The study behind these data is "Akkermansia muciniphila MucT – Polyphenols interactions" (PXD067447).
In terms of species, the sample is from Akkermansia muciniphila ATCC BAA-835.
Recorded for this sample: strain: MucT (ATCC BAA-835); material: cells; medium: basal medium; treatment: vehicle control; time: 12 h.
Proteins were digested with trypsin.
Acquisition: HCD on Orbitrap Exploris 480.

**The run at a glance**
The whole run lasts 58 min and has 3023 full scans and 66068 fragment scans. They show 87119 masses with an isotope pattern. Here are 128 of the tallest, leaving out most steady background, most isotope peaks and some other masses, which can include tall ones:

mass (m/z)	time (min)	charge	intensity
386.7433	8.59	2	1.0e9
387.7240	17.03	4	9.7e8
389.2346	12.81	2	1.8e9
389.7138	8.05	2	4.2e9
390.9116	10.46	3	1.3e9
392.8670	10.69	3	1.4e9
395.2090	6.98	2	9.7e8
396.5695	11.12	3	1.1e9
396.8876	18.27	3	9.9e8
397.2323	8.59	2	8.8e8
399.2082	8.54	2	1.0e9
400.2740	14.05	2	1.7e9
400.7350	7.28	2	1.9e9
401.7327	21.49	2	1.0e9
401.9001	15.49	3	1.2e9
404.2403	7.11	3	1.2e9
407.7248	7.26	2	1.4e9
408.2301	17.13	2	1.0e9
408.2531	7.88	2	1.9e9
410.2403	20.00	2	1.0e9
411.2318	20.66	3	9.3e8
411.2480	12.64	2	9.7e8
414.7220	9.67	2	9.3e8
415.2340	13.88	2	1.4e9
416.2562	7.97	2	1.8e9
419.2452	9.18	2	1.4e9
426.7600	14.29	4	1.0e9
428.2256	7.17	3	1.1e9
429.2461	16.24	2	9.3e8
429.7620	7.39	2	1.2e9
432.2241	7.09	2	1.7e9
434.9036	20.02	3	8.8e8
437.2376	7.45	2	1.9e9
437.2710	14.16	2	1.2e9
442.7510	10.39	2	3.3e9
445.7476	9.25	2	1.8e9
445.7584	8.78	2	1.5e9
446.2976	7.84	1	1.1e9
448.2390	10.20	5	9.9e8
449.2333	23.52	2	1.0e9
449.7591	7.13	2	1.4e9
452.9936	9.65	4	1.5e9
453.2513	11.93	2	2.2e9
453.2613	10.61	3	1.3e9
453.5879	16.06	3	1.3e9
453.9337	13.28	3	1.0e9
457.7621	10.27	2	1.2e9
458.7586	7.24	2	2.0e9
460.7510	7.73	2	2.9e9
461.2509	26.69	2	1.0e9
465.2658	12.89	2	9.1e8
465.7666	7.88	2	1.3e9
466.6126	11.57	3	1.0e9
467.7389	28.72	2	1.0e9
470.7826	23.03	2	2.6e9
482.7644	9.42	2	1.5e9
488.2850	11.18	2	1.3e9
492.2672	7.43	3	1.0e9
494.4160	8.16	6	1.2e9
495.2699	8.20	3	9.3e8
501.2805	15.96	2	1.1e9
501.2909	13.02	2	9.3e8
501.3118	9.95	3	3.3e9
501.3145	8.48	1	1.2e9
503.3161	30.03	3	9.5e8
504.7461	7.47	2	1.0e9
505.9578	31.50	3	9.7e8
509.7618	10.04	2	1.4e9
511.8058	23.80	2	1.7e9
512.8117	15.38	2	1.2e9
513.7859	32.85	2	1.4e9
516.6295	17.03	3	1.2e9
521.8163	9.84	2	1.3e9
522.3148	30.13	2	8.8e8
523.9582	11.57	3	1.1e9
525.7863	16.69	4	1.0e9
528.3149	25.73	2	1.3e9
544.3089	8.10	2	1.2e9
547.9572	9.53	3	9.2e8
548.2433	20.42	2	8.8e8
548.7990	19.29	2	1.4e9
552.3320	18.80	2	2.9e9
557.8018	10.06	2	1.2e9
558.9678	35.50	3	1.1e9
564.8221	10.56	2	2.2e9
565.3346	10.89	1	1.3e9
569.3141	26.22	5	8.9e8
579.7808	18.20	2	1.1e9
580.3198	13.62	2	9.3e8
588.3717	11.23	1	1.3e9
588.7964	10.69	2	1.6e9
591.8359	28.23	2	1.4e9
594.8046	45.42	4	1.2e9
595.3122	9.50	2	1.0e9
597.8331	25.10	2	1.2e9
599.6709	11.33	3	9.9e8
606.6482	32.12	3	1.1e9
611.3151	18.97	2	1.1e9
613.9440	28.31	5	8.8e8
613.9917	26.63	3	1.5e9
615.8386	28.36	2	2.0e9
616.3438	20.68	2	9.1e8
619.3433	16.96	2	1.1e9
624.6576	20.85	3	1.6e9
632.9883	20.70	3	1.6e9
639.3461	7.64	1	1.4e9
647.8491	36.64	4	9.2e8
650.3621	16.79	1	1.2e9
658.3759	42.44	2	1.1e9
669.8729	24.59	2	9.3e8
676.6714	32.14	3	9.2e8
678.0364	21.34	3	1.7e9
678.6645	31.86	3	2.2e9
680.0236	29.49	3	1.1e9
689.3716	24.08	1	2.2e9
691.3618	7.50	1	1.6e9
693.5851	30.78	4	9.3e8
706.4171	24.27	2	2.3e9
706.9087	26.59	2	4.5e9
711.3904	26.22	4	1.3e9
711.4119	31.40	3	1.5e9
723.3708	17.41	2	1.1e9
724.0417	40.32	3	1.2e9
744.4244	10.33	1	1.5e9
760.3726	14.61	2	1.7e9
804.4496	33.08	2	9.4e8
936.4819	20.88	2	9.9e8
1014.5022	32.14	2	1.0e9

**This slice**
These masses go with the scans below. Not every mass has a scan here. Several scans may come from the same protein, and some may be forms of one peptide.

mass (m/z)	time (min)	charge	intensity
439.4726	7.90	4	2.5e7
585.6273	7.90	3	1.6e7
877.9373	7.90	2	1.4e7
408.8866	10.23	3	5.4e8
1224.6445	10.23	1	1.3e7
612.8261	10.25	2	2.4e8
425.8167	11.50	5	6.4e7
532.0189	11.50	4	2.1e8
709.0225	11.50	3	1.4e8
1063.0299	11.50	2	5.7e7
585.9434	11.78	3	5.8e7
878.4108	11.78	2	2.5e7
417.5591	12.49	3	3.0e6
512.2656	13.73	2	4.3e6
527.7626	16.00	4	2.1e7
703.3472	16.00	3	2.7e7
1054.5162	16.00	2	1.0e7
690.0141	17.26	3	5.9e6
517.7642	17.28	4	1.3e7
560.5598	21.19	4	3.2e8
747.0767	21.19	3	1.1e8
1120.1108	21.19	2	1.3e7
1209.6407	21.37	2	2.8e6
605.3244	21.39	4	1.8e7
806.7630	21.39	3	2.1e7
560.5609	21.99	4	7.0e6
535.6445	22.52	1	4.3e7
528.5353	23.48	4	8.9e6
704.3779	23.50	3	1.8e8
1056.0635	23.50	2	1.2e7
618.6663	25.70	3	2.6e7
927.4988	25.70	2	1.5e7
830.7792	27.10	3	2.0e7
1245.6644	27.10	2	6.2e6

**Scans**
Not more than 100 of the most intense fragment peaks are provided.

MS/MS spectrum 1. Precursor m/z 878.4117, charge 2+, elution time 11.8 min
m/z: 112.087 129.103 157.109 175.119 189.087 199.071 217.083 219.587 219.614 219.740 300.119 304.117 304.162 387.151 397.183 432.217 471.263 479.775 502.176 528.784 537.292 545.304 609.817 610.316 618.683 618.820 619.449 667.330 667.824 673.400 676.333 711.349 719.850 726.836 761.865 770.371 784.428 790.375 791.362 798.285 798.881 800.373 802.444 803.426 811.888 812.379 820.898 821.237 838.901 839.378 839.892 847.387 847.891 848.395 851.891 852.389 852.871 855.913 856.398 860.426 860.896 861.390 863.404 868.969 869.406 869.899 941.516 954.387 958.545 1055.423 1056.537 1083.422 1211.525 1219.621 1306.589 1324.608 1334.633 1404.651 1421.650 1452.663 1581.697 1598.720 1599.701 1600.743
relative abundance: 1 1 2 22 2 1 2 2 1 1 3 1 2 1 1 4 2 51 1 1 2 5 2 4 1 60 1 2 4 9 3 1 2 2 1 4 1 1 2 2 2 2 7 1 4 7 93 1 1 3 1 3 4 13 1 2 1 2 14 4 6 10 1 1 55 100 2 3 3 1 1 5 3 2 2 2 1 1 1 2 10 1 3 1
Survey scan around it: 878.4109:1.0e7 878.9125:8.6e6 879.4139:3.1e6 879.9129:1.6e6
Ranked matches:
#1 DTTSDYDREKLQER: 99%
Explained peaks:
ion	m/z
y1	175.119
y2	304.162
y3	432.217
y4	545.304
y5	673.400
y6	802.444
y7	958.545
y7²⁺	479.775
y8²⁺	537.292
y9²⁺	618.820
y10²⁺	676.333
y11²⁺	719.850
y12²⁺	770.371
y13²⁺	820.898
b2	217.083
b7	798.285
b8	954.387
b9	1083.422
b10	1211.525
b11	1324.608
b12	1452.663
b12²⁺	726.836
b13	1581.697
b13²⁺	791.362
y1-H2O	157.109
y6-H2O	784.428
y7-NH3	941.516
y7-NH3²⁺	471.263
y8-NH3	1056.537
y8-NH3²⁺	528.784
y9-NH3	1219.621
y9-H2O²⁺	609.817
y9-NH3²⁺	610.316
y10-NH3	1334.633
y10-H2O²⁺	667.330
y10-NH3²⁺	667.824
y11-NH3	1421.650
y11-NH3²⁺	711.349
y12-NH3²⁺	761.865
y13-H2O²⁺	811.888
y13-NH3²⁺	812.379
b2-H2O	199.071
b3-H2O	300.119
b4-H2O	387.151
b5-H2O	502.176
b11-H2O	1306.589
a2	189.087
a9	1055.423
prec-H2O²⁺	869.406
prec-NH3²⁺	869.899
Imm-R-NH3	112.087

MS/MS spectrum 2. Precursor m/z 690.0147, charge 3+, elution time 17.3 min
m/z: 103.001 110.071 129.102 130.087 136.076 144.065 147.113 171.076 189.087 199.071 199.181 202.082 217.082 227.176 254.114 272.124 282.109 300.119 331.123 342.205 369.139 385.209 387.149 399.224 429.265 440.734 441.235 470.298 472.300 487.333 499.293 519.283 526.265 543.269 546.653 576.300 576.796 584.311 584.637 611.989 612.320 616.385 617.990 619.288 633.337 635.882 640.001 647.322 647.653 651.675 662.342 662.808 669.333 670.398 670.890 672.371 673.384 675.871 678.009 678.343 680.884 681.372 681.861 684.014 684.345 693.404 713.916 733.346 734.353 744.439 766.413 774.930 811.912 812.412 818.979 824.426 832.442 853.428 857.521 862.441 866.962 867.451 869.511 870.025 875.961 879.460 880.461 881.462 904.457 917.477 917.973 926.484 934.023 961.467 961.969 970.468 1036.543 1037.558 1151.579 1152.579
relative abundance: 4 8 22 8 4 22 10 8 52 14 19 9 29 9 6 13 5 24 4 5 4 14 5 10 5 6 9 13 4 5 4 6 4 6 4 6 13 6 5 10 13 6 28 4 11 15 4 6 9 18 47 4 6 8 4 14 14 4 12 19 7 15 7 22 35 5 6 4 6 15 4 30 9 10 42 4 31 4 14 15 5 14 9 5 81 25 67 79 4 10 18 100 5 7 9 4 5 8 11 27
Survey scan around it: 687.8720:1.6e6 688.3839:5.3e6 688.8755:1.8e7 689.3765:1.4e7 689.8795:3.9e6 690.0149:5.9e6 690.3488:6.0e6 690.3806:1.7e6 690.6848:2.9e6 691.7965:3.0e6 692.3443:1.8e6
Compared with scan 1, this peptide measures about 312.21 Da heavier. Shared peaks include scan 1's b2. Moved by the same mass, divided by the ion's charge: that scan's y1 to 487.333 (y4 here), y2 to 616.385 (y5 here), y3 to 744.439 (y6 here), y4 to 857.521 (y7 here), y7²⁺ to 635.882 (y10²⁺ here).
Ranked matches:
#1 DTTSDYDREKLQERLAK: 99%
Explained peaks:
ion	m/z
y1	147.113
y4	487.333
y5	616.385
y6	744.439
y7	857.521
y7²⁺	429.265
y10²⁺	635.882
y11²⁺	693.404
y12²⁺	774.930
y13²⁺	832.442
y14²⁺	875.961
y14³⁺	584.311
y15²⁺	926.484
y15³⁺	617.990
y16³⁺	651.675
b2	217.082
b11²⁺	662.808
b16²⁺	961.467
y1-H2O	129.102
y1-NH3	130.087
y12-NH3²⁺	766.413
y14-H2O²⁺	866.962
y14-NH3²⁺	867.451
y15-H2O²⁺	917.477
y15-NH3²⁺	917.973
b2-H2O	199.071
b3-H2O	300.119
b4-H2O	387.149
a2	189.087
prec-H2O³⁺	684.014
prec-NH3³⁺	684.345
Imm-Y	136.076
b16²⁺ isotope	961.969

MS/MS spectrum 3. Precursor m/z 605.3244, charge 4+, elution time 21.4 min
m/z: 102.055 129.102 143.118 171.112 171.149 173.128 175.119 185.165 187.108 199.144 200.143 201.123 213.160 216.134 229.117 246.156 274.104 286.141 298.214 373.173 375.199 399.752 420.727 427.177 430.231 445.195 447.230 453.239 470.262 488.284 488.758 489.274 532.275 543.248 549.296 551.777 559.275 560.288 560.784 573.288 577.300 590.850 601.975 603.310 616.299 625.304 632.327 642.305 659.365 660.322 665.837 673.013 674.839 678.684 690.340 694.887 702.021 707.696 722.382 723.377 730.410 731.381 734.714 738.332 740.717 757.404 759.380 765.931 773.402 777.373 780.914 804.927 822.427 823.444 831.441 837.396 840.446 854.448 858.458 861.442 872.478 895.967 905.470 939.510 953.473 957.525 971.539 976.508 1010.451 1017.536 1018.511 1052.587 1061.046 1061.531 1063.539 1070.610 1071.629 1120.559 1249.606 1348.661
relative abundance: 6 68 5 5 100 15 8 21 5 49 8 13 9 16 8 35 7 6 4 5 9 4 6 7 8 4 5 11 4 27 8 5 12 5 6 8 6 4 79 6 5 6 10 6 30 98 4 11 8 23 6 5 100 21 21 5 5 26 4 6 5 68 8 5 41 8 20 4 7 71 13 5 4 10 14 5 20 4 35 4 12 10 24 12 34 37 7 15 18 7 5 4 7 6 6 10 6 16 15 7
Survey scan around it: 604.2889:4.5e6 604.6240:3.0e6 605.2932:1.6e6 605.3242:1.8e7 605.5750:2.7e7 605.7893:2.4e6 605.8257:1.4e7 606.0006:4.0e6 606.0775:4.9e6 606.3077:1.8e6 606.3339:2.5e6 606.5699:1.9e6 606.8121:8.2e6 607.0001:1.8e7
Ranked matches:
#1 VVVSKDETVIVEGSAKSSDIEAR: 99%
Explained peaks:
ion	m/z
y1	175.119
y2	246.156
y3	375.199
y4	488.284
y5	603.310
y6	690.340
y7	777.373
y8	905.470
y8²⁺	453.239
y9	976.508
y9²⁺	488.758
y10	1063.539
y10²⁺	532.275
y11	1120.559
y11²⁺	560.784
y12	1249.606
y12²⁺	625.304
y13	1348.661
y13²⁺	674.839
y14²⁺	731.381
y15²⁺	780.914
y16²⁺	831.441
y17²⁺	895.967
y18²⁺	953.473
y19³⁺	678.684
y20²⁺	1061.046
y20³⁺	707.696
y21³⁺	740.717
b2	199.144
b3	298.214
b7	757.404
b8	858.458
b9	957.525
b10	1070.610
y11-H2O²⁺	551.777
y12-H2O²⁺	616.299
y13-H2O²⁺	665.837
y14-H2O²⁺	722.382
y16-H2O²⁺	822.427
b8-H2O	840.446
b8-H2O²⁺	420.727
b9-H2O	939.510
b9-H2O²⁺	470.262
a2	171.149
internal VI-CO	185.165
internal VS	187.108
internal VI	213.160
internal SK	216.134
internal VE	229.117
internal EGS	274.104
internal VEG	286.141
internal VSKD	430.231
internal DETV	445.195
Imm-E	102.055
Probable second peptide in the scan: SLGDDYIASGGR/2 at m/z 605.79, with b2 201.123, b4 373.173, y5 447.230, y7 723.377, y10 1010.451

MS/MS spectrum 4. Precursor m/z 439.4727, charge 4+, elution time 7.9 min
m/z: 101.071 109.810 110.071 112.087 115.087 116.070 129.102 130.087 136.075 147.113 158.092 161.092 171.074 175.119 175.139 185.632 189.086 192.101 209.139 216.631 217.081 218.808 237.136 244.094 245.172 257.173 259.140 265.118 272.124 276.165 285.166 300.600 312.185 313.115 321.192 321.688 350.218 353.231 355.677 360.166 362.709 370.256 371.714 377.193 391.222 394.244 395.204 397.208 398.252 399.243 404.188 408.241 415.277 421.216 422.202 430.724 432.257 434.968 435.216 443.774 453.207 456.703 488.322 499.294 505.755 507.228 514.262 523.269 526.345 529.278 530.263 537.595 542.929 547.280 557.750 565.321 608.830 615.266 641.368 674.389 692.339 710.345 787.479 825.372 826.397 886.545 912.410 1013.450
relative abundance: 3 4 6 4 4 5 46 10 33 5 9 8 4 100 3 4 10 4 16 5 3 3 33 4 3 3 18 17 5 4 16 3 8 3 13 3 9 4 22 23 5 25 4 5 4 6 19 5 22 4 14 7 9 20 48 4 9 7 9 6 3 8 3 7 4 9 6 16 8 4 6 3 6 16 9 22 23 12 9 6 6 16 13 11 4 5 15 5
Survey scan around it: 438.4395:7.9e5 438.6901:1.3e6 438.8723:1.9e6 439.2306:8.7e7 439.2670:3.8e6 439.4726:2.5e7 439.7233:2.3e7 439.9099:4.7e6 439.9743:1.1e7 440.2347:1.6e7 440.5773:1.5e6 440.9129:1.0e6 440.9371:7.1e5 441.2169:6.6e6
Ranked matches:
#1 RQIKDTTSDYDREK: 99%
Explained peaks:
ion	m/z
y1	147.113
y3	432.257
y3²⁺	216.631
y4	547.280
y5	710.345
y5²⁺	355.677
y6	825.372
y7	912.410
y7²⁺	456.703
y8	1013.450
y8²⁺	507.228
y9²⁺	557.750
y10²⁺	615.266
y11³⁺	453.207
b2	285.166
b3	398.252
b4	526.345
b5	641.368
b5²⁺	321.192
b6²⁺	371.714
b9²⁺	523.269
y1-H2O	129.102
y1-NH3	130.087
y4-H2O	529.278
y4-NH3	530.263
y5-H2O	692.339
y6-H2O²⁺	404.188
b5-H2O²⁺	312.185
b6-H2O²⁺	362.709
b9-H2O²⁺	514.262
a2	257.173
a3	370.256
prec-H2O⁴⁺	434.968
prec-NH3⁴⁺	435.216
Imm-Q	101.071
Imm-R-NH3	112.087
Imm-Y	136.075

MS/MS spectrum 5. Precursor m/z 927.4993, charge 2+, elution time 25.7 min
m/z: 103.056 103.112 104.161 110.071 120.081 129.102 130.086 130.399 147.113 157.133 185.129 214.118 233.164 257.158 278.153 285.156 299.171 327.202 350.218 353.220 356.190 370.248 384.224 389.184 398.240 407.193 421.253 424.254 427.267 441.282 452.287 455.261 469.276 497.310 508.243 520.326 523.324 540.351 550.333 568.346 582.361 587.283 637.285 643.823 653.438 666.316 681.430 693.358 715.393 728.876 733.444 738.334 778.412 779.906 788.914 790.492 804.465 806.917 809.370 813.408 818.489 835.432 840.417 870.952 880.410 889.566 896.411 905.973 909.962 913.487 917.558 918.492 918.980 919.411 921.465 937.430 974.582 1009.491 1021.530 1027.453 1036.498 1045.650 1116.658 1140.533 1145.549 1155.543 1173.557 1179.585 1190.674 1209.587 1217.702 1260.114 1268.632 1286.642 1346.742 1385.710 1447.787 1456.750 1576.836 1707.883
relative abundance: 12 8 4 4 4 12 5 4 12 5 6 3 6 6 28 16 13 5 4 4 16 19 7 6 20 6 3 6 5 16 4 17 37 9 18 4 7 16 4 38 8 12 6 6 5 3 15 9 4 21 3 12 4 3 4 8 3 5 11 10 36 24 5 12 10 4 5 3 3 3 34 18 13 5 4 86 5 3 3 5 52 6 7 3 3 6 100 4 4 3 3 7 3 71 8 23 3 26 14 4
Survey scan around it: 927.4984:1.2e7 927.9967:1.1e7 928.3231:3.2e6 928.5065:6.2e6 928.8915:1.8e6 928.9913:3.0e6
Ranked matches:
#1 LAGGVAVIHVGAATETEMK: 99%
Explained peaks:
ion	m/z
y1	147.113
y2	278.153
y3	407.193
y4	508.243
y5	637.285
y6	738.334
y7	809.370
y8	880.410
y9	937.430
y10	1036.498
y11	1173.557
y11²⁺	587.283
y12	1286.642
y12²⁺	643.823
y13	1385.710
y13²⁺	693.358
y14	1456.750
y14²⁺	728.876
y15²⁺	778.412
y16²⁺	806.917
y17²⁺	835.432
y18²⁺	870.952
b2	185.129
b4	299.171
b5	398.240
b6	469.276
b7	568.346
b8	681.430
b9	818.489
b10	917.558
b11	974.582
b13	1116.658
b14	1217.702
b15	1346.742
b16	1447.787
b17	1576.836
b17²⁺	788.914
b18	1707.883
y1-H2O	129.102
y1-NH3	130.086
y3-H2O	389.184
y9-H2O	919.411
y11-H2O	1155.543
y12-H2O	1268.632
b7-H2O	550.333
b16-H2O²⁺	715.393
a2	157.133
a6	441.282
a7	540.351
a8	653.438
a9	790.492
a10	889.566
prec-H2O²⁺	918.492
prec-NH3²⁺	918.980
internal GGV	214.118
internal AGGV	285.156
internal GVAV	327.202
internal VIH	350.218
internal AVIH	421.253
Imm-H	110.071

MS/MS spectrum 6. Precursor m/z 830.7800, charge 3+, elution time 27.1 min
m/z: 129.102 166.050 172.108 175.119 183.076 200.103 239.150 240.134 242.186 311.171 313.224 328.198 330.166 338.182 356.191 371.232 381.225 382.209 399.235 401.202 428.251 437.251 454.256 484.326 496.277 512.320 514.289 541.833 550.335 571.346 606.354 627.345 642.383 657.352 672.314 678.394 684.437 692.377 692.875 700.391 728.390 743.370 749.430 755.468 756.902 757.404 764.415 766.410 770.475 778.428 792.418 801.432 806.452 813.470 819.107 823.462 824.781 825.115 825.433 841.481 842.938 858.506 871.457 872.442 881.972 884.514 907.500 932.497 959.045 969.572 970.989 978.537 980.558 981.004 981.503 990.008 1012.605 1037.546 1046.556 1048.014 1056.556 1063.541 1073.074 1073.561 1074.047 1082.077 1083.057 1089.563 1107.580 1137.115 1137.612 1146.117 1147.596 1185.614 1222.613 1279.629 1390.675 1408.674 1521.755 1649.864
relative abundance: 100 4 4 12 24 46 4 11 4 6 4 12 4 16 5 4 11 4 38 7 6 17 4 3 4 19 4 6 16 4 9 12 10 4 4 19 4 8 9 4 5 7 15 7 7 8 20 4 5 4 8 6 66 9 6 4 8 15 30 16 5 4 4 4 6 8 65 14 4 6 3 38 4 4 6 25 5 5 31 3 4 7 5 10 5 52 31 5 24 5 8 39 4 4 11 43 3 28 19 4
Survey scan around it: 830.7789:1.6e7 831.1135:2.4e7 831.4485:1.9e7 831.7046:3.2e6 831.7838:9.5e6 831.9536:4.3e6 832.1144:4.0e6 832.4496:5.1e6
Ranked matches:
#1 AQKAIDTLKLEGDEATGAQIVYR: 99%
Explained peaks:
ion	m/z
y1	175.119
y2	338.182
y3	437.251
y4	550.335
y5	678.394
y6	749.430
y7	806.452
y8	907.500
y8²⁺	454.256
y9	978.537
y10	1107.580
y11	1222.613
y12	1279.629
y13	1408.674
y14	1521.755
y15	1649.864
y15²⁺	825.433
y16²⁺	881.972
y17²⁺	932.497
y18²⁺	990.008
y19²⁺	1046.556
y20²⁺	1082.077
y21²⁺	1146.117
y21³⁺	764.415
b2	200.103
b3	328.198
b4	399.235
b5	512.320
b6	627.345
b7	728.390
b8	841.481
b9	969.572
b10²⁺	541.833
b11²⁺	606.354
b13²⁺	692.377
b14²⁺	756.902
b15²⁺	792.418
b16²⁺	842.938
b17²⁺	871.457
y10-H2O	1089.563
y18-H2O²⁺	981.004
y18-NH3²⁺	981.503
y19-H2O²⁺	1037.546
y20-NH3²⁺	1073.561
y21-H2O²⁺	1137.115
y21-NH3²⁺	1137.612
b2-NH3	183.076
b3-NH3	311.171
b4-H2O	381.225
b4-NH3	382.209
b7-NH3²⁺	356.191
b8-H2O	823.462
a2	172.108
a5	484.326
prec-H2O³⁺	824.781
internal LK	242.186
internal KAI	313.224
internal IDT	330.166
internal KLE	371.232
internal AIDT	401.202
internal KAID	428.251
b13²⁺ isotope	692.875
b14²⁺ isotope	757.404
prec-H2O³⁺ isotope	825.115

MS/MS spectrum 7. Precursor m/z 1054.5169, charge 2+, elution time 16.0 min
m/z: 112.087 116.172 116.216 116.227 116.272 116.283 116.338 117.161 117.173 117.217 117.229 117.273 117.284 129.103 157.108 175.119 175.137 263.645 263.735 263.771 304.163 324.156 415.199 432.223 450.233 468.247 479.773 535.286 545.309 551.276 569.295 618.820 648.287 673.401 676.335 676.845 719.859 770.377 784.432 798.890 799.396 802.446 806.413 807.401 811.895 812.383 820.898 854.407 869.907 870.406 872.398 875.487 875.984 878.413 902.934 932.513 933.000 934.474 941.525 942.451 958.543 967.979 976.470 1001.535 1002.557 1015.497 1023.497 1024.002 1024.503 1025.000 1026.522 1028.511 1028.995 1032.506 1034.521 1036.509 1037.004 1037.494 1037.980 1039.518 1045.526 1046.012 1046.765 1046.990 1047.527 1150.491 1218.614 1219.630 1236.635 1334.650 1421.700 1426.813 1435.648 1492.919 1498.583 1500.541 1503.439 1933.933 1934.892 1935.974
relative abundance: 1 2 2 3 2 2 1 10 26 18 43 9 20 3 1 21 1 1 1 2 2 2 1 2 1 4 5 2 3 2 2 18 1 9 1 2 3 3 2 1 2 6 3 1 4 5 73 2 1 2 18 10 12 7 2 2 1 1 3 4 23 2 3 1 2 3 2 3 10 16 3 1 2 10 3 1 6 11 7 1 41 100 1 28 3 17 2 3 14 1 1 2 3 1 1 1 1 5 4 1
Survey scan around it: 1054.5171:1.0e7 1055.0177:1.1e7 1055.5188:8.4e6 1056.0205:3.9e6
Relative to scan 1, this peptide measures about 352.21 Da heavier. The peaks in common include scan 1's y5, y6, y7, y9²⁺, y10²⁺, y11²⁺, y12²⁺ and y13²⁺. Shifted by that mass, divided by the ion's charge: that scan's b2 to 569.295 (b5 here), b7 to 1150.491 (b10 here), b9 to 1435.648 (b12 here), b12²⁺ to 902.934 (b15²⁺ here), b13 to 1933.933 (b16 here).
Ranked matches:
#1 [Gln->pyro-Glu]-QIKDTTSDYDREKLQER: 99%
Explained peaks:
ion	m/z
y1	175.119
y2	304.163
y3	432.223
y4	545.309
y5	673.401
y6	802.446
y7	958.543
y9	1236.635
y9²⁺	618.820
y10²⁺	676.335
y11²⁺	719.859
y12²⁺	770.377
y13²⁺	820.898
y14²⁺	878.413
y15²⁺	942.451
b4	468.247
b5	569.295
b8	872.398
b10	1150.491
b12	1435.648
b15²⁺	902.934
b16	1933.933
y1-H2O	157.108
y3-NH3	415.199
y6-H2O	784.432
y7-NH3	941.525
y9-H2O	1218.614
y10-NH3	1334.650
y13-H2O²⁺	811.895
y13-NH3²⁺	812.383
y14-NH3²⁺	869.907
b4-H2O	450.233
b5-H2O	551.276
prec-H2O²⁺	1045.526
prec-NH3²⁺	1046.012
Imm-R-NH3	112.087
y14-NH3²⁺ isotope	870.406

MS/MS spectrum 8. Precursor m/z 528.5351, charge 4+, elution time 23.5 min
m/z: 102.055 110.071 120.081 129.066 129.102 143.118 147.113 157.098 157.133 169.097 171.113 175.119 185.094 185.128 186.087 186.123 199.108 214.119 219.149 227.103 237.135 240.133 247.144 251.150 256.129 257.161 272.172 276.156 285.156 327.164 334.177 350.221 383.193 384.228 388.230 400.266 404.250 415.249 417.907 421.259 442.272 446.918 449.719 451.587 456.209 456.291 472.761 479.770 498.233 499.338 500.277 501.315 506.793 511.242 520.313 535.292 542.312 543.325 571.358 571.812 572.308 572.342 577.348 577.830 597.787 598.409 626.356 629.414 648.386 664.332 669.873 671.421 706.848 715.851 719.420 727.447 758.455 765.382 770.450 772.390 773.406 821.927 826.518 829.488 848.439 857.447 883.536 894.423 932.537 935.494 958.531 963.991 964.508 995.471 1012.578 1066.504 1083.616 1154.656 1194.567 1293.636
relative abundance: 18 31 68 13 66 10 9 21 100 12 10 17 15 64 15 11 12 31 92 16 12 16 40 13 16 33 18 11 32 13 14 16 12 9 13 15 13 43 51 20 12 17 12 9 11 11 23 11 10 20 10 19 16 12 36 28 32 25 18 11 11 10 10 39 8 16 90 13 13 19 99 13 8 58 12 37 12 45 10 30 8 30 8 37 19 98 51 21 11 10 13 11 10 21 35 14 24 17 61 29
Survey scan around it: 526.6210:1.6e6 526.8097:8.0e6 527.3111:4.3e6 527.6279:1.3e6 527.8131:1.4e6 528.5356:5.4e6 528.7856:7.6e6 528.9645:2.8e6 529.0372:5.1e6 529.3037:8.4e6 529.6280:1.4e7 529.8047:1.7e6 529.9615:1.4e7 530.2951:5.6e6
Relative to scan 5, this peptide measures about 257.13 Da heavier. The peaks in common include scan 5's b2 and y1. Shifted by that mass: scan 5's y2 to 535.292 (y4 here), y3 to 664.332 (y5 here), y4 to 765.382 (y6 here), y5 to 894.423 (y7 here), y6 to 995.471 (y8 here).
Ranked matches:
#1 LAGGVAVIHVGAATETEMKEK: 99%
Explained peaks:
ion	m/z
y1	147.113
y2	276.156
y3	404.250
y4	535.292
y5	664.332
y6	765.382
y6²⁺	383.193
y7	894.423
y8	995.471
y9	1066.504
y11	1194.567
y11²⁺	597.787
y12	1293.636
y13²⁺	715.851
y14²⁺	772.390
y15²⁺	821.927
y16²⁺	857.447
y18²⁺	935.494
b2	185.128
y1-H2O	129.102
y13-H2O²⁺	706.848
y16-H2O²⁺	848.439
a2	157.133
internal AGG	186.087
internal GGV	214.119
internal AGGV	285.156
internal VIH	350.221
internal AVIH	421.259
Imm-E	102.055
Imm-H	110.071
Probable second peptide in the scan: FVSPAAEGVEVVKPR/3 at m/z 528.96, with y1 175.119, b2 247.144, y2 272.172, b3 334.177, y3 400.266, y4 499.338, y6 727.447, y7 826.518, y8 883.536, y9 1012.578, y10 1083.616, y11 1154.656

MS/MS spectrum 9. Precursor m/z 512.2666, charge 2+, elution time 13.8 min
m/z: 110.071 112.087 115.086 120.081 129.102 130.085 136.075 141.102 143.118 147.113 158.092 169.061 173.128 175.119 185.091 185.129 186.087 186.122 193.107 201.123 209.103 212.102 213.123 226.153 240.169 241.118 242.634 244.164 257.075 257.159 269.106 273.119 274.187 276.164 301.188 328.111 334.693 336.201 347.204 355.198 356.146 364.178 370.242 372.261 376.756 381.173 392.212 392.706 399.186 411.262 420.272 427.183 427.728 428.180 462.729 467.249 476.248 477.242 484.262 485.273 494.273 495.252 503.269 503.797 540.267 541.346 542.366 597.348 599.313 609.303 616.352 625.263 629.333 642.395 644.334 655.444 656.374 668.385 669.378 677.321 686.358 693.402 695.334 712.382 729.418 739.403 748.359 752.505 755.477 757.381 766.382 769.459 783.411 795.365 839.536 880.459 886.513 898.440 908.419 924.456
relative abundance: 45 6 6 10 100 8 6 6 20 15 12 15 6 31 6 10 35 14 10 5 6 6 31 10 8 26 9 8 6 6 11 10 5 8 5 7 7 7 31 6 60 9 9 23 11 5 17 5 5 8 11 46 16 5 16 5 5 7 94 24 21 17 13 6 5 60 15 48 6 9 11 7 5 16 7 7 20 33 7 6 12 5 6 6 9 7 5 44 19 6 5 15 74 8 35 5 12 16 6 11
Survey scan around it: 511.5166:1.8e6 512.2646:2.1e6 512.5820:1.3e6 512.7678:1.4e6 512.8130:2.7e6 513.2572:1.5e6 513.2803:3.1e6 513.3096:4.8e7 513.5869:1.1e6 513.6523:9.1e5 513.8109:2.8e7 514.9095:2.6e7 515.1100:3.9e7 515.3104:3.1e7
Ranked matches:
#1 [Delta:H(2)C(2)]-VDDALHATR: 85%
#2 another sequence or form: 15%
Explained peaks:
ion	m/z
y1	175.119
y2	276.164
y3	347.204
y4	484.262
y4²⁺	242.634
y5	597.348
y6	668.385
y6²⁺	334.693
y7	783.411
y7²⁺	392.212
y8	898.440
b2	241.118
b3	356.146
b4	427.183
b5	540.267
b6	677.321
b7	748.359
y1-NH3	158.092
y7-NH3	766.382
a2	213.123
a4	399.186
Imm-H	110.071
Imm-R-NH3	112.087

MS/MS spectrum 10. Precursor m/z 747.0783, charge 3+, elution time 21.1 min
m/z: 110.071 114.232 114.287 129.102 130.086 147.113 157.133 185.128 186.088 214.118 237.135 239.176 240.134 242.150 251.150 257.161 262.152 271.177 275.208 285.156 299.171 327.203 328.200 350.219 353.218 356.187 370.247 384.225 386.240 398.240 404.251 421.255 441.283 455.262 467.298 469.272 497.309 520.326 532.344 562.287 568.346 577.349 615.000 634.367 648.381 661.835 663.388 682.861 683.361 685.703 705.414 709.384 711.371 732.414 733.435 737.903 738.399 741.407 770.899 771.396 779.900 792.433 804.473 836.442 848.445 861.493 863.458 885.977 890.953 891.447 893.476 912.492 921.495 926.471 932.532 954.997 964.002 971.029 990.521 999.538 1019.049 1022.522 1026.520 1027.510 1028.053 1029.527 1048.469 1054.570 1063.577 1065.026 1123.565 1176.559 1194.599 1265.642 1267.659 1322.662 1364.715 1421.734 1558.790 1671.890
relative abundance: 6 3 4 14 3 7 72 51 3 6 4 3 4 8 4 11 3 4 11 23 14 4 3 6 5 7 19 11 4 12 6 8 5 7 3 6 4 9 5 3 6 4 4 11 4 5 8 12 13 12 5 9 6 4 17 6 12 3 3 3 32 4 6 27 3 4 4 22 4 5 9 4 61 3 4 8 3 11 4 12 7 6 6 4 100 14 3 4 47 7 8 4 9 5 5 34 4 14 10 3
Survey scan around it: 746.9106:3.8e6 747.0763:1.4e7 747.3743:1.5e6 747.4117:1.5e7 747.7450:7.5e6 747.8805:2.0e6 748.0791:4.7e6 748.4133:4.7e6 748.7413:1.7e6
Compared with scan 8, this peptide measures about 128.10 Da heavier. The peaks in common include scan 8's b2 and y1. Shifted by that mass: that scan's y2 to 404.251 (y3 here), y3 to 532.344 (y4 here), y4 to 663.388 (y5 here), y5 to 792.433 (y6 here), y6 to 893.476 (y7 here).
Ranked matches:
#1 LAGGVAVIHVGAATETEMKEKK: 99%
Explained peaks:
ion	m/z
y1	147.113
y2	275.208
y3	404.251
y4	532.344
y5	663.388
y6	792.433
y7	893.476
y8	1022.522
y9	1123.565
y9²⁺	562.287
y10	1194.599
y11	1265.642
y12	1322.662
y12²⁺	661.835
y13	1421.734
y13²⁺	711.371
y14	1558.790
y14²⁺	779.900
y15	1671.890
y15²⁺	836.442
y16²⁺	885.977
y17²⁺	921.495
y18²⁺	971.029
y19²⁺	999.538
y20²⁺	1028.053
y20³⁺	685.703
y21²⁺	1063.577
y21³⁺	709.384
b2	185.128
b3	242.150
b4	299.171
b5	398.240
b7	568.346
y1-H2O	129.102
y1-NH3	130.086
y3-H2O	386.240
y14-H2O²⁺	770.899
y17-H2O²⁺	912.492
y20-H2O²⁺	1019.049
y21-H2O²⁺	1054.570
a2	157.133
a4	271.177
a5	370.247
prec-NH3³⁺	741.407
internal AGG	186.088
internal GGV	214.118
internal HV	237.135
internal IH	251.150
internal AGGV	285.156
internal GVAV	327.203
internal VIH	350.219
internal AVIH	421.255
Imm-H	110.071
y14-H2O²⁺ isotope	771.396
Probable second peptide in the scan: KPGAIYMGGFRAPK/2 at m/z 746.91, with b5 467.298, y7 732.414, y8 863.458, y9 1026.520, y12 1267.659, y13 1364.715

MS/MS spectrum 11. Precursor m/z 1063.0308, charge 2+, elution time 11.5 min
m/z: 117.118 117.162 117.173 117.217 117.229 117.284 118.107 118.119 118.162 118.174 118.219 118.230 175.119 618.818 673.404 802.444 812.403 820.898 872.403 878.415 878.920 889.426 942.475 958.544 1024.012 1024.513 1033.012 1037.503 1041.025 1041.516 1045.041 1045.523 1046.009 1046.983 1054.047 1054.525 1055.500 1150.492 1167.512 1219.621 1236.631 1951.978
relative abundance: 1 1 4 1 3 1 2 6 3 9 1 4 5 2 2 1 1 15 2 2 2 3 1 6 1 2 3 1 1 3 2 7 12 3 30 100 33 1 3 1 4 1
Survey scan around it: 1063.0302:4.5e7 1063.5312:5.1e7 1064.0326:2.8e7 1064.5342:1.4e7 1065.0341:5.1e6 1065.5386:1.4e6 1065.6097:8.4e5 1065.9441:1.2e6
Against scan 7, this peptide measures about 17.03 Da heavier. The peaks in common include scan 7's y1, y5, y6, y7, y9, y9²⁺, y13²⁺ and y14²⁺. Moved by the same mass: scan 7's b8 to 889.426, b10 to 1167.512.
Ranked matches:
#1 QIKDTTSDYDREKLQER: 99%
Explained peaks:
ion	m/z
y1	175.119
y5	673.404
y6	802.444
y7	958.544
y9	1236.631
y9²⁺	618.818
y13²⁺	820.898
y14²⁺	878.415
y15²⁺	942.475
b8	889.426
b10	1167.512
y9-NH3	1219.621
b8-NH3	872.403
b10-NH3	1150.492
prec-NH3²⁺	1054.525
y14²⁺ isotope	878.920

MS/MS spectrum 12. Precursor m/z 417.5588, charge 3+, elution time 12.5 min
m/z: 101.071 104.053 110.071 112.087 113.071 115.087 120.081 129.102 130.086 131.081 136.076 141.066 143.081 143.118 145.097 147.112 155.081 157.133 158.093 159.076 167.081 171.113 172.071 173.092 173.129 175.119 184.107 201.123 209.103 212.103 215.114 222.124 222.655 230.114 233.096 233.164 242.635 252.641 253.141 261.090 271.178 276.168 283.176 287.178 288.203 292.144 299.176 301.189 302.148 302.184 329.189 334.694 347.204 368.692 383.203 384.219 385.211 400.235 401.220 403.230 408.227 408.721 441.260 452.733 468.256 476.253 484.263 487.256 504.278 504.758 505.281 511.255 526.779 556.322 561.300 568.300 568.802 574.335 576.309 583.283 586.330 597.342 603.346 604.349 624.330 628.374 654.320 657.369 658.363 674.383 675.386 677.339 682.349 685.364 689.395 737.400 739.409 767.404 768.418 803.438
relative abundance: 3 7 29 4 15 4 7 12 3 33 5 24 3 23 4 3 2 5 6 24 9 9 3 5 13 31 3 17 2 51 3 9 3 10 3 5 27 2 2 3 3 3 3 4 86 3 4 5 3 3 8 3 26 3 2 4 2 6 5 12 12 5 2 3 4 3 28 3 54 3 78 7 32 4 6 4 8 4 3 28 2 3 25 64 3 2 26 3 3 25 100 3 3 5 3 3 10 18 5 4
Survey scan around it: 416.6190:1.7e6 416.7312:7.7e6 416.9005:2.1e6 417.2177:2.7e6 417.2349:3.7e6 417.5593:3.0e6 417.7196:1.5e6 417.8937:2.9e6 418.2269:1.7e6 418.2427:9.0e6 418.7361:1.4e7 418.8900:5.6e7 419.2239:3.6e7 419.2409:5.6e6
Ranked matches: no confident match

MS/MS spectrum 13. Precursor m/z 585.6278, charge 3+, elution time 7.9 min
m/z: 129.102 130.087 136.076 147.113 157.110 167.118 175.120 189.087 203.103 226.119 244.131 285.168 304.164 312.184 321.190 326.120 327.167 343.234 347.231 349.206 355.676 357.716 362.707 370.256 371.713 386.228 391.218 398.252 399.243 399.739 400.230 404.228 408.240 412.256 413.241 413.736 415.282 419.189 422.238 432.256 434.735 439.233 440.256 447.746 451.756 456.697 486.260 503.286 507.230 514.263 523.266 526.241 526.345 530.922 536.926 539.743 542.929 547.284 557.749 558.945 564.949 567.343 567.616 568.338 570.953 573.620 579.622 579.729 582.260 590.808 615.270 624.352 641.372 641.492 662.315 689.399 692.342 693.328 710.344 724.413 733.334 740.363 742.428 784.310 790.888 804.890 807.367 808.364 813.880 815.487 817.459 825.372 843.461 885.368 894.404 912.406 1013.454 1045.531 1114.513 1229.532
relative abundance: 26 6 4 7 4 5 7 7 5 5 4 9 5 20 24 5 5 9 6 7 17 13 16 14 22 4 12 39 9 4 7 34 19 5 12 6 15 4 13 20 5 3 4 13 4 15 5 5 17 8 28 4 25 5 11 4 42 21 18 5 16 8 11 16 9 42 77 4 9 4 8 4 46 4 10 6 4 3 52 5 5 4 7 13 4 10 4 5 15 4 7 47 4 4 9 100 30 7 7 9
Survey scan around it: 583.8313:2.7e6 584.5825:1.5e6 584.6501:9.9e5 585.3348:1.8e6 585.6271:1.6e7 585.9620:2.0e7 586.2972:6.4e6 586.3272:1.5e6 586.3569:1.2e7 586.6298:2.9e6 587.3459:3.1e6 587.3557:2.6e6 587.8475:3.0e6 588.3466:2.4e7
The same neutral mass as scan 4, at another charge and at about the same time. Recurring here: that scan's y5, y5²⁺, y6, y7, y8, y8²⁺, y9²⁺ and y10²⁺.
Ranked matches:
#1 RQIKDTTSDYDREK: 99%
Explained peaks:
ion	m/z
y1	147.113
y3	432.256
y4	547.284
y5	710.344
y5²⁺	355.676
y6	825.372
y7	912.406
y8	1013.454
y8²⁺	507.230
y9	1114.513
y9²⁺	557.749
y10	1229.532
y10²⁺	615.270
b2	285.168
b3	398.252
b4	526.345
b5	641.372
b5²⁺	321.190
b6	742.428
b6²⁺	371.713
b7	843.461
b7²⁺	422.238
b9	1045.531
b9²⁺	523.266
b11²⁺	662.315
b12²⁺	740.363
b13²⁺	804.890
y1-H2O	129.102
y1-NH3	130.087
y5-H2O	692.342
y5-NH3	693.328
y6-H2O	807.367
y7-H2O	894.404
y13-H2O²⁺	790.888
b5-NH3	624.352
b5-H2O²⁺	312.184
b6-H2O	724.413
b6-H2O²⁺	362.707
b9-H2O²⁺	514.263
a3	370.256
prec-H2O³⁺	579.622
internal TS	189.087
internal TT	203.103
internal KD	244.131
Imm-Y	136.076

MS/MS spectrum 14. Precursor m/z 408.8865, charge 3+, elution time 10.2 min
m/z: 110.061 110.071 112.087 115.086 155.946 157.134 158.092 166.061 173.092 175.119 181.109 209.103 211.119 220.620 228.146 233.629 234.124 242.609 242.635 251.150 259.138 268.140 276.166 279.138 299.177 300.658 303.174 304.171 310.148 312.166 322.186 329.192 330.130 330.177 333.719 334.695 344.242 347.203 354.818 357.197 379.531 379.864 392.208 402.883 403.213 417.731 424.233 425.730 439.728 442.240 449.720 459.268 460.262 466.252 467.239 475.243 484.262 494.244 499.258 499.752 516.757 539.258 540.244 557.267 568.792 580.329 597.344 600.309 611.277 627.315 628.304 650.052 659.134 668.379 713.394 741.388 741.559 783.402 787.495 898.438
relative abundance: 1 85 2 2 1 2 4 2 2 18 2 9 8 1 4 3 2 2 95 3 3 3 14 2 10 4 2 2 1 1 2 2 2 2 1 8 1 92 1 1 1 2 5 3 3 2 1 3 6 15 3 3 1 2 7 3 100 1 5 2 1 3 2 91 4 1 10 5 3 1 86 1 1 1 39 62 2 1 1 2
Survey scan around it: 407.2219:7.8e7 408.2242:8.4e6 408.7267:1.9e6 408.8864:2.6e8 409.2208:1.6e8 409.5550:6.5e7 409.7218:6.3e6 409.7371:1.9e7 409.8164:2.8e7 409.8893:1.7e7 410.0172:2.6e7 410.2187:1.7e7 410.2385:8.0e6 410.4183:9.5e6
Against scan 9, the neutral mass is about 201.12 Da heavier. Recurring here: that scan's y3, y4, y4²⁺, y5, y6, y6²⁺, y7²⁺ and y8. Moved by the same mass: scan 9's b2 to 442.240 (b4 here), b3 to 557.267 (b5 here), b4 to 628.304 (b6 here), b5 to 741.388 (b7 here).
Ranked matches:
#1 ARVDDALHATR: 99%
Explained peaks:
ion	m/z
y1	175.119
y2	276.166
y3	347.203
y4	484.262
y4²⁺	242.635
y5	597.344
y5²⁺	299.177
y6	668.379
y6²⁺	334.695
y7²⁺	392.208
y8	898.438
y8²⁺	449.720
y9²⁺	499.258
b2	228.146
b4	442.240
b5	557.267
b5²⁺	279.138
b6	628.304
b7	741.388
b8²⁺	439.728
b9²⁺	475.243
y1-NH3	158.092
y2-NH3	259.138
y3-H2O	329.192
y3-NH3	330.177
y4-H2O	466.252
y4-NH3	467.239
y4-H2O²⁺	233.629
y4-NH3²⁺	234.124
y10-NH3²⁺	568.792
b2-NH3	211.119
b4-H2O	424.233
b5-H2O	539.258
b5-NH3	540.244
b6-NH3	611.277
a6	600.309
a7	713.394
prec-H2O³⁺	402.883
prec-NH3³⁺	403.213
internal AT	173.092
internal HA-CO	181.109
internal HA	209.103
internal LH	251.150
internal ALH	322.186
internal VDD	330.130
Imm-H	110.071
Imm-R-NH3	112.087

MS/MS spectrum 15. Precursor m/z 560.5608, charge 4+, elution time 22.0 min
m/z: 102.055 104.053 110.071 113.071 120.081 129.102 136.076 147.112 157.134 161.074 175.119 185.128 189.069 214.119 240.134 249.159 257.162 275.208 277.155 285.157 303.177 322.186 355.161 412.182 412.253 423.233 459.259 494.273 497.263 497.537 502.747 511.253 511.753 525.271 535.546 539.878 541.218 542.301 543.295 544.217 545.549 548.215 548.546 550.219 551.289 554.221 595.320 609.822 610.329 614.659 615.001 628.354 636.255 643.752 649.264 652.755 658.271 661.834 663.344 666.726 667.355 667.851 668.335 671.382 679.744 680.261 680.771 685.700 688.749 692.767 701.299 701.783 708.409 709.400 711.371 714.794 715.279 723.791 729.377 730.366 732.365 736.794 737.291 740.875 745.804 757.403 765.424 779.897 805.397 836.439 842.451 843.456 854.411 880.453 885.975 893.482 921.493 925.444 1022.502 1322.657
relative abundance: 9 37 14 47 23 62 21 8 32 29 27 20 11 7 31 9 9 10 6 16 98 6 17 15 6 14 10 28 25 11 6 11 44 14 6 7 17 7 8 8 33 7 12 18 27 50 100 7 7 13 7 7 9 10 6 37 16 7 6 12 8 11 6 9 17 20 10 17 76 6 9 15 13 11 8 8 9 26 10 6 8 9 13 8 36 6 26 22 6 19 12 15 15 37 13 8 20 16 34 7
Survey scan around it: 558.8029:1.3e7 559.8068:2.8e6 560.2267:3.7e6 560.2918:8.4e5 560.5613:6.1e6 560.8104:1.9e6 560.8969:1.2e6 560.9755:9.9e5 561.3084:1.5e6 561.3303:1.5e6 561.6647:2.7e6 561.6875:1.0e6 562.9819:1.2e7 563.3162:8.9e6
The same neutral mass as scan 10, in a different charge state. The peaks in common include scan 10's y12, y12²⁺, y13²⁺, y14²⁺, y15²⁺, y16²⁺, y17²⁺ and y20³⁺.
Ranked matches:
#1 LAGGVAVIHVGAATETEMKEKK: 99%
Explained peaks:
ion	m/z
y1	147.112
y2	275.208
y7	893.482
y12	1322.657
y12²⁺	661.834
y13²⁺	711.371
y14²⁺	779.897
y15²⁺	836.439
y16²⁺	885.975
y17²⁺	921.493
y17³⁺	614.659
y20³⁺	685.700
b2	185.128
y1-H2O	129.102
a2	157.134
Imm-E	102.055
Imm-M	104.053
Imm-H	110.071

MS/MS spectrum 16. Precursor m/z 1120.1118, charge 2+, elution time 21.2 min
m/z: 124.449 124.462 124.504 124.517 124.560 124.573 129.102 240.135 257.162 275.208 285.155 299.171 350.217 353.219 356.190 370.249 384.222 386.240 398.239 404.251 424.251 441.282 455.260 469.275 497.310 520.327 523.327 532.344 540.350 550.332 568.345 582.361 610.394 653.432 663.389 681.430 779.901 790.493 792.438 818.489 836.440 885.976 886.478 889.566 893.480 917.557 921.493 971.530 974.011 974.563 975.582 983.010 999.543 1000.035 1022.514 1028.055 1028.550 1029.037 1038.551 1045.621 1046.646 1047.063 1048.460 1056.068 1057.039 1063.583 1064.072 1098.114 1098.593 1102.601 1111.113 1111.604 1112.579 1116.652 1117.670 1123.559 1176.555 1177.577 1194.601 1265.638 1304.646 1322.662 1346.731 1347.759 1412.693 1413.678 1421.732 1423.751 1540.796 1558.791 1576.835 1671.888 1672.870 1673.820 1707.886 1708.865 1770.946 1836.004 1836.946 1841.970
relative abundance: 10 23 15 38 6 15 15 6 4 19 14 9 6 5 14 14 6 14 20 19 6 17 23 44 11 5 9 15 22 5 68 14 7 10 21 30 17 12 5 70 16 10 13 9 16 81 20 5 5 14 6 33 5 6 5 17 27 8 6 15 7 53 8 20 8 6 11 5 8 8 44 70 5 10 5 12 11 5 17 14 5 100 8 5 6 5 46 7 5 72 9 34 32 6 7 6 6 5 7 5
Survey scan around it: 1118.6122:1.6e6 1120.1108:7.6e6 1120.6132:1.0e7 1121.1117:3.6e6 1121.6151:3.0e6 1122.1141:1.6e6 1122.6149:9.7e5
The same neutral mass as scan 10, at another charge and at about the same time. The peaks in common include scan 10's y14²⁺, y15, y15²⁺, y16²⁺, y17²⁺, y19²⁺, y20²⁺ and y21²⁺.
Ranked matches:
#1 LAGGVAVIHVGAATETEMKEKK: 99%
Explained peaks:
ion	m/z
y2	275.208
y3	404.251
y4	532.344
y5	663.389
y6	792.438
y7	893.480
y8	1022.514
y9	1123.559
y10	1194.601
y11	1265.638
y12	1322.662
y13	1421.732
y14	1558.791
y14²⁺	779.901
y15	1671.888
y15²⁺	836.440
y16	1770.946
y16²⁺	885.976
y17	1841.970
y17²⁺	921.493
y19²⁺	999.543
y20²⁺	1028.055
y21²⁺	1063.583
b4	299.171
b5	398.239
b6	469.275
b7	568.345
b8	681.430
b9	818.489
b10	917.557
b11	974.563
b12	1045.621
b13	1116.652
b15	1346.731
b17	1576.835
b18	1707.886
b20²⁺	983.010
b21²⁺	1047.063
y1-H2O	129.102
y3-H2O	386.240
y10-NH3	1177.577
y12-H2O	1304.646
y14-H2O	1540.796
b7-H2O	550.332
b20-H2O²⁺	974.011
b21-NH3²⁺	1038.551
a6	441.282
a7	540.350
a8	653.432
a9	790.493
a10	889.566
prec-H2O²⁺	1111.113
prec-NH3²⁺	1111.604
internal AGGV	285.155
internal VIH	350.217
y16²⁺ isotope	886.478
y20²⁺ isotope	1028.550

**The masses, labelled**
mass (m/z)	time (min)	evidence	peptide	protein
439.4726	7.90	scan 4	RQIKDTTSDYDREK	groEL
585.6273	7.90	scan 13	RQIKDTTSDYDREK	groEL
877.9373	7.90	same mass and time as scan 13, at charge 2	RQIKDTTSDYDREK	groEL
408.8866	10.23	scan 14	ARVDDALHATR	groEL
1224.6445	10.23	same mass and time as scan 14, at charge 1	ARVDDALHATR	groEL
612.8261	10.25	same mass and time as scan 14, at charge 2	ARVDDALHATR	groEL
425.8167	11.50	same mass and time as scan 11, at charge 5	QIKDTTSDYDREKLQER	groEL
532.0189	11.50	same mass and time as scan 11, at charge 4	QIKDTTSDYDREKLQER	groEL
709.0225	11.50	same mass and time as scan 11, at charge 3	QIKDTTSDYDREKLQER	groEL
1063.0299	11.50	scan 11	QIKDTTSDYDREKLQER	groEL
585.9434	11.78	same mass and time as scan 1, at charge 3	DTTSDYDREKLQER	groEL
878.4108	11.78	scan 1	DTTSDYDREKLQER	groEL
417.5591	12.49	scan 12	unlabelled	-
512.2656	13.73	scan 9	[Delta:H(2)C(2)]-VDDALHATR	groEL
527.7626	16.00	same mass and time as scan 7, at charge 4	[Gln->pyro-Glu]-QIKDTTSDYDREKLQER	groEL
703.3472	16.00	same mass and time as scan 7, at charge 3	[Gln->pyro-Glu]-QIKDTTSDYDREKLQER	groEL
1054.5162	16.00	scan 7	[Gln->pyro-Glu]-QIKDTTSDYDREKLQER	groEL
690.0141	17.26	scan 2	DTTSDYDREKLQERLAK	groEL
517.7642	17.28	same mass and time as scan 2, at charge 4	DTTSDYDREKLQERLAK	groEL
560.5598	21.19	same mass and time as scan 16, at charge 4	LAGGVAVIHVGAATETEMKEKK	groEL
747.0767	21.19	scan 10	LAGGVAVIHVGAATETEMKEKK	groEL
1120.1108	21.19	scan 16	LAGGVAVIHVGAATETEMKEKK	groEL
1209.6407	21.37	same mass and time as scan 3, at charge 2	VVVSKDETVIVEGSAKSSDIEAR	groEL
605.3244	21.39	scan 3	VVVSKDETVIVEGSAKSSDIEAR	groEL
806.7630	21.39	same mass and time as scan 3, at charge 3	VVVSKDETVIVEGSAKSSDIEAR	groEL
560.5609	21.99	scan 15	LAGGVAVIHVGAATETEMKEKK	groEL
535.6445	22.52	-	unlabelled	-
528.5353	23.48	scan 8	LAGGVAVIHVGAATETEMKEK	groEL
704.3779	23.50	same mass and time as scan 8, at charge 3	LAGGVAVIHVGAATETEMKEK	groEL
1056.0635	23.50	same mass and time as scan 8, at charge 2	LAGGVAVIHVGAATETEMKEK	groEL
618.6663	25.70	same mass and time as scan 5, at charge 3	LAGGVAVIHVGAATETEMK	groEL
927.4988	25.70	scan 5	LAGGVAVIHVGAATETEMK	groEL
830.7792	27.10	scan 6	AQKAIDTLKLEGDEATGAQIVYR	groEL
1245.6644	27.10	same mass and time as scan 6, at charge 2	AQKAIDTLKLEGDEATGAQIVYR	groEL

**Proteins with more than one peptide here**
- Scans 1, 2, 3, 4, 5, 6, 7, 8, 9, 10, 11, 13, 14, 15 and 16: 11 peptides of Chaperonin GroEL (groEL, B2UKV8). These scans cover residues 322-344, 350-403 and 421-443 of its 550 residues.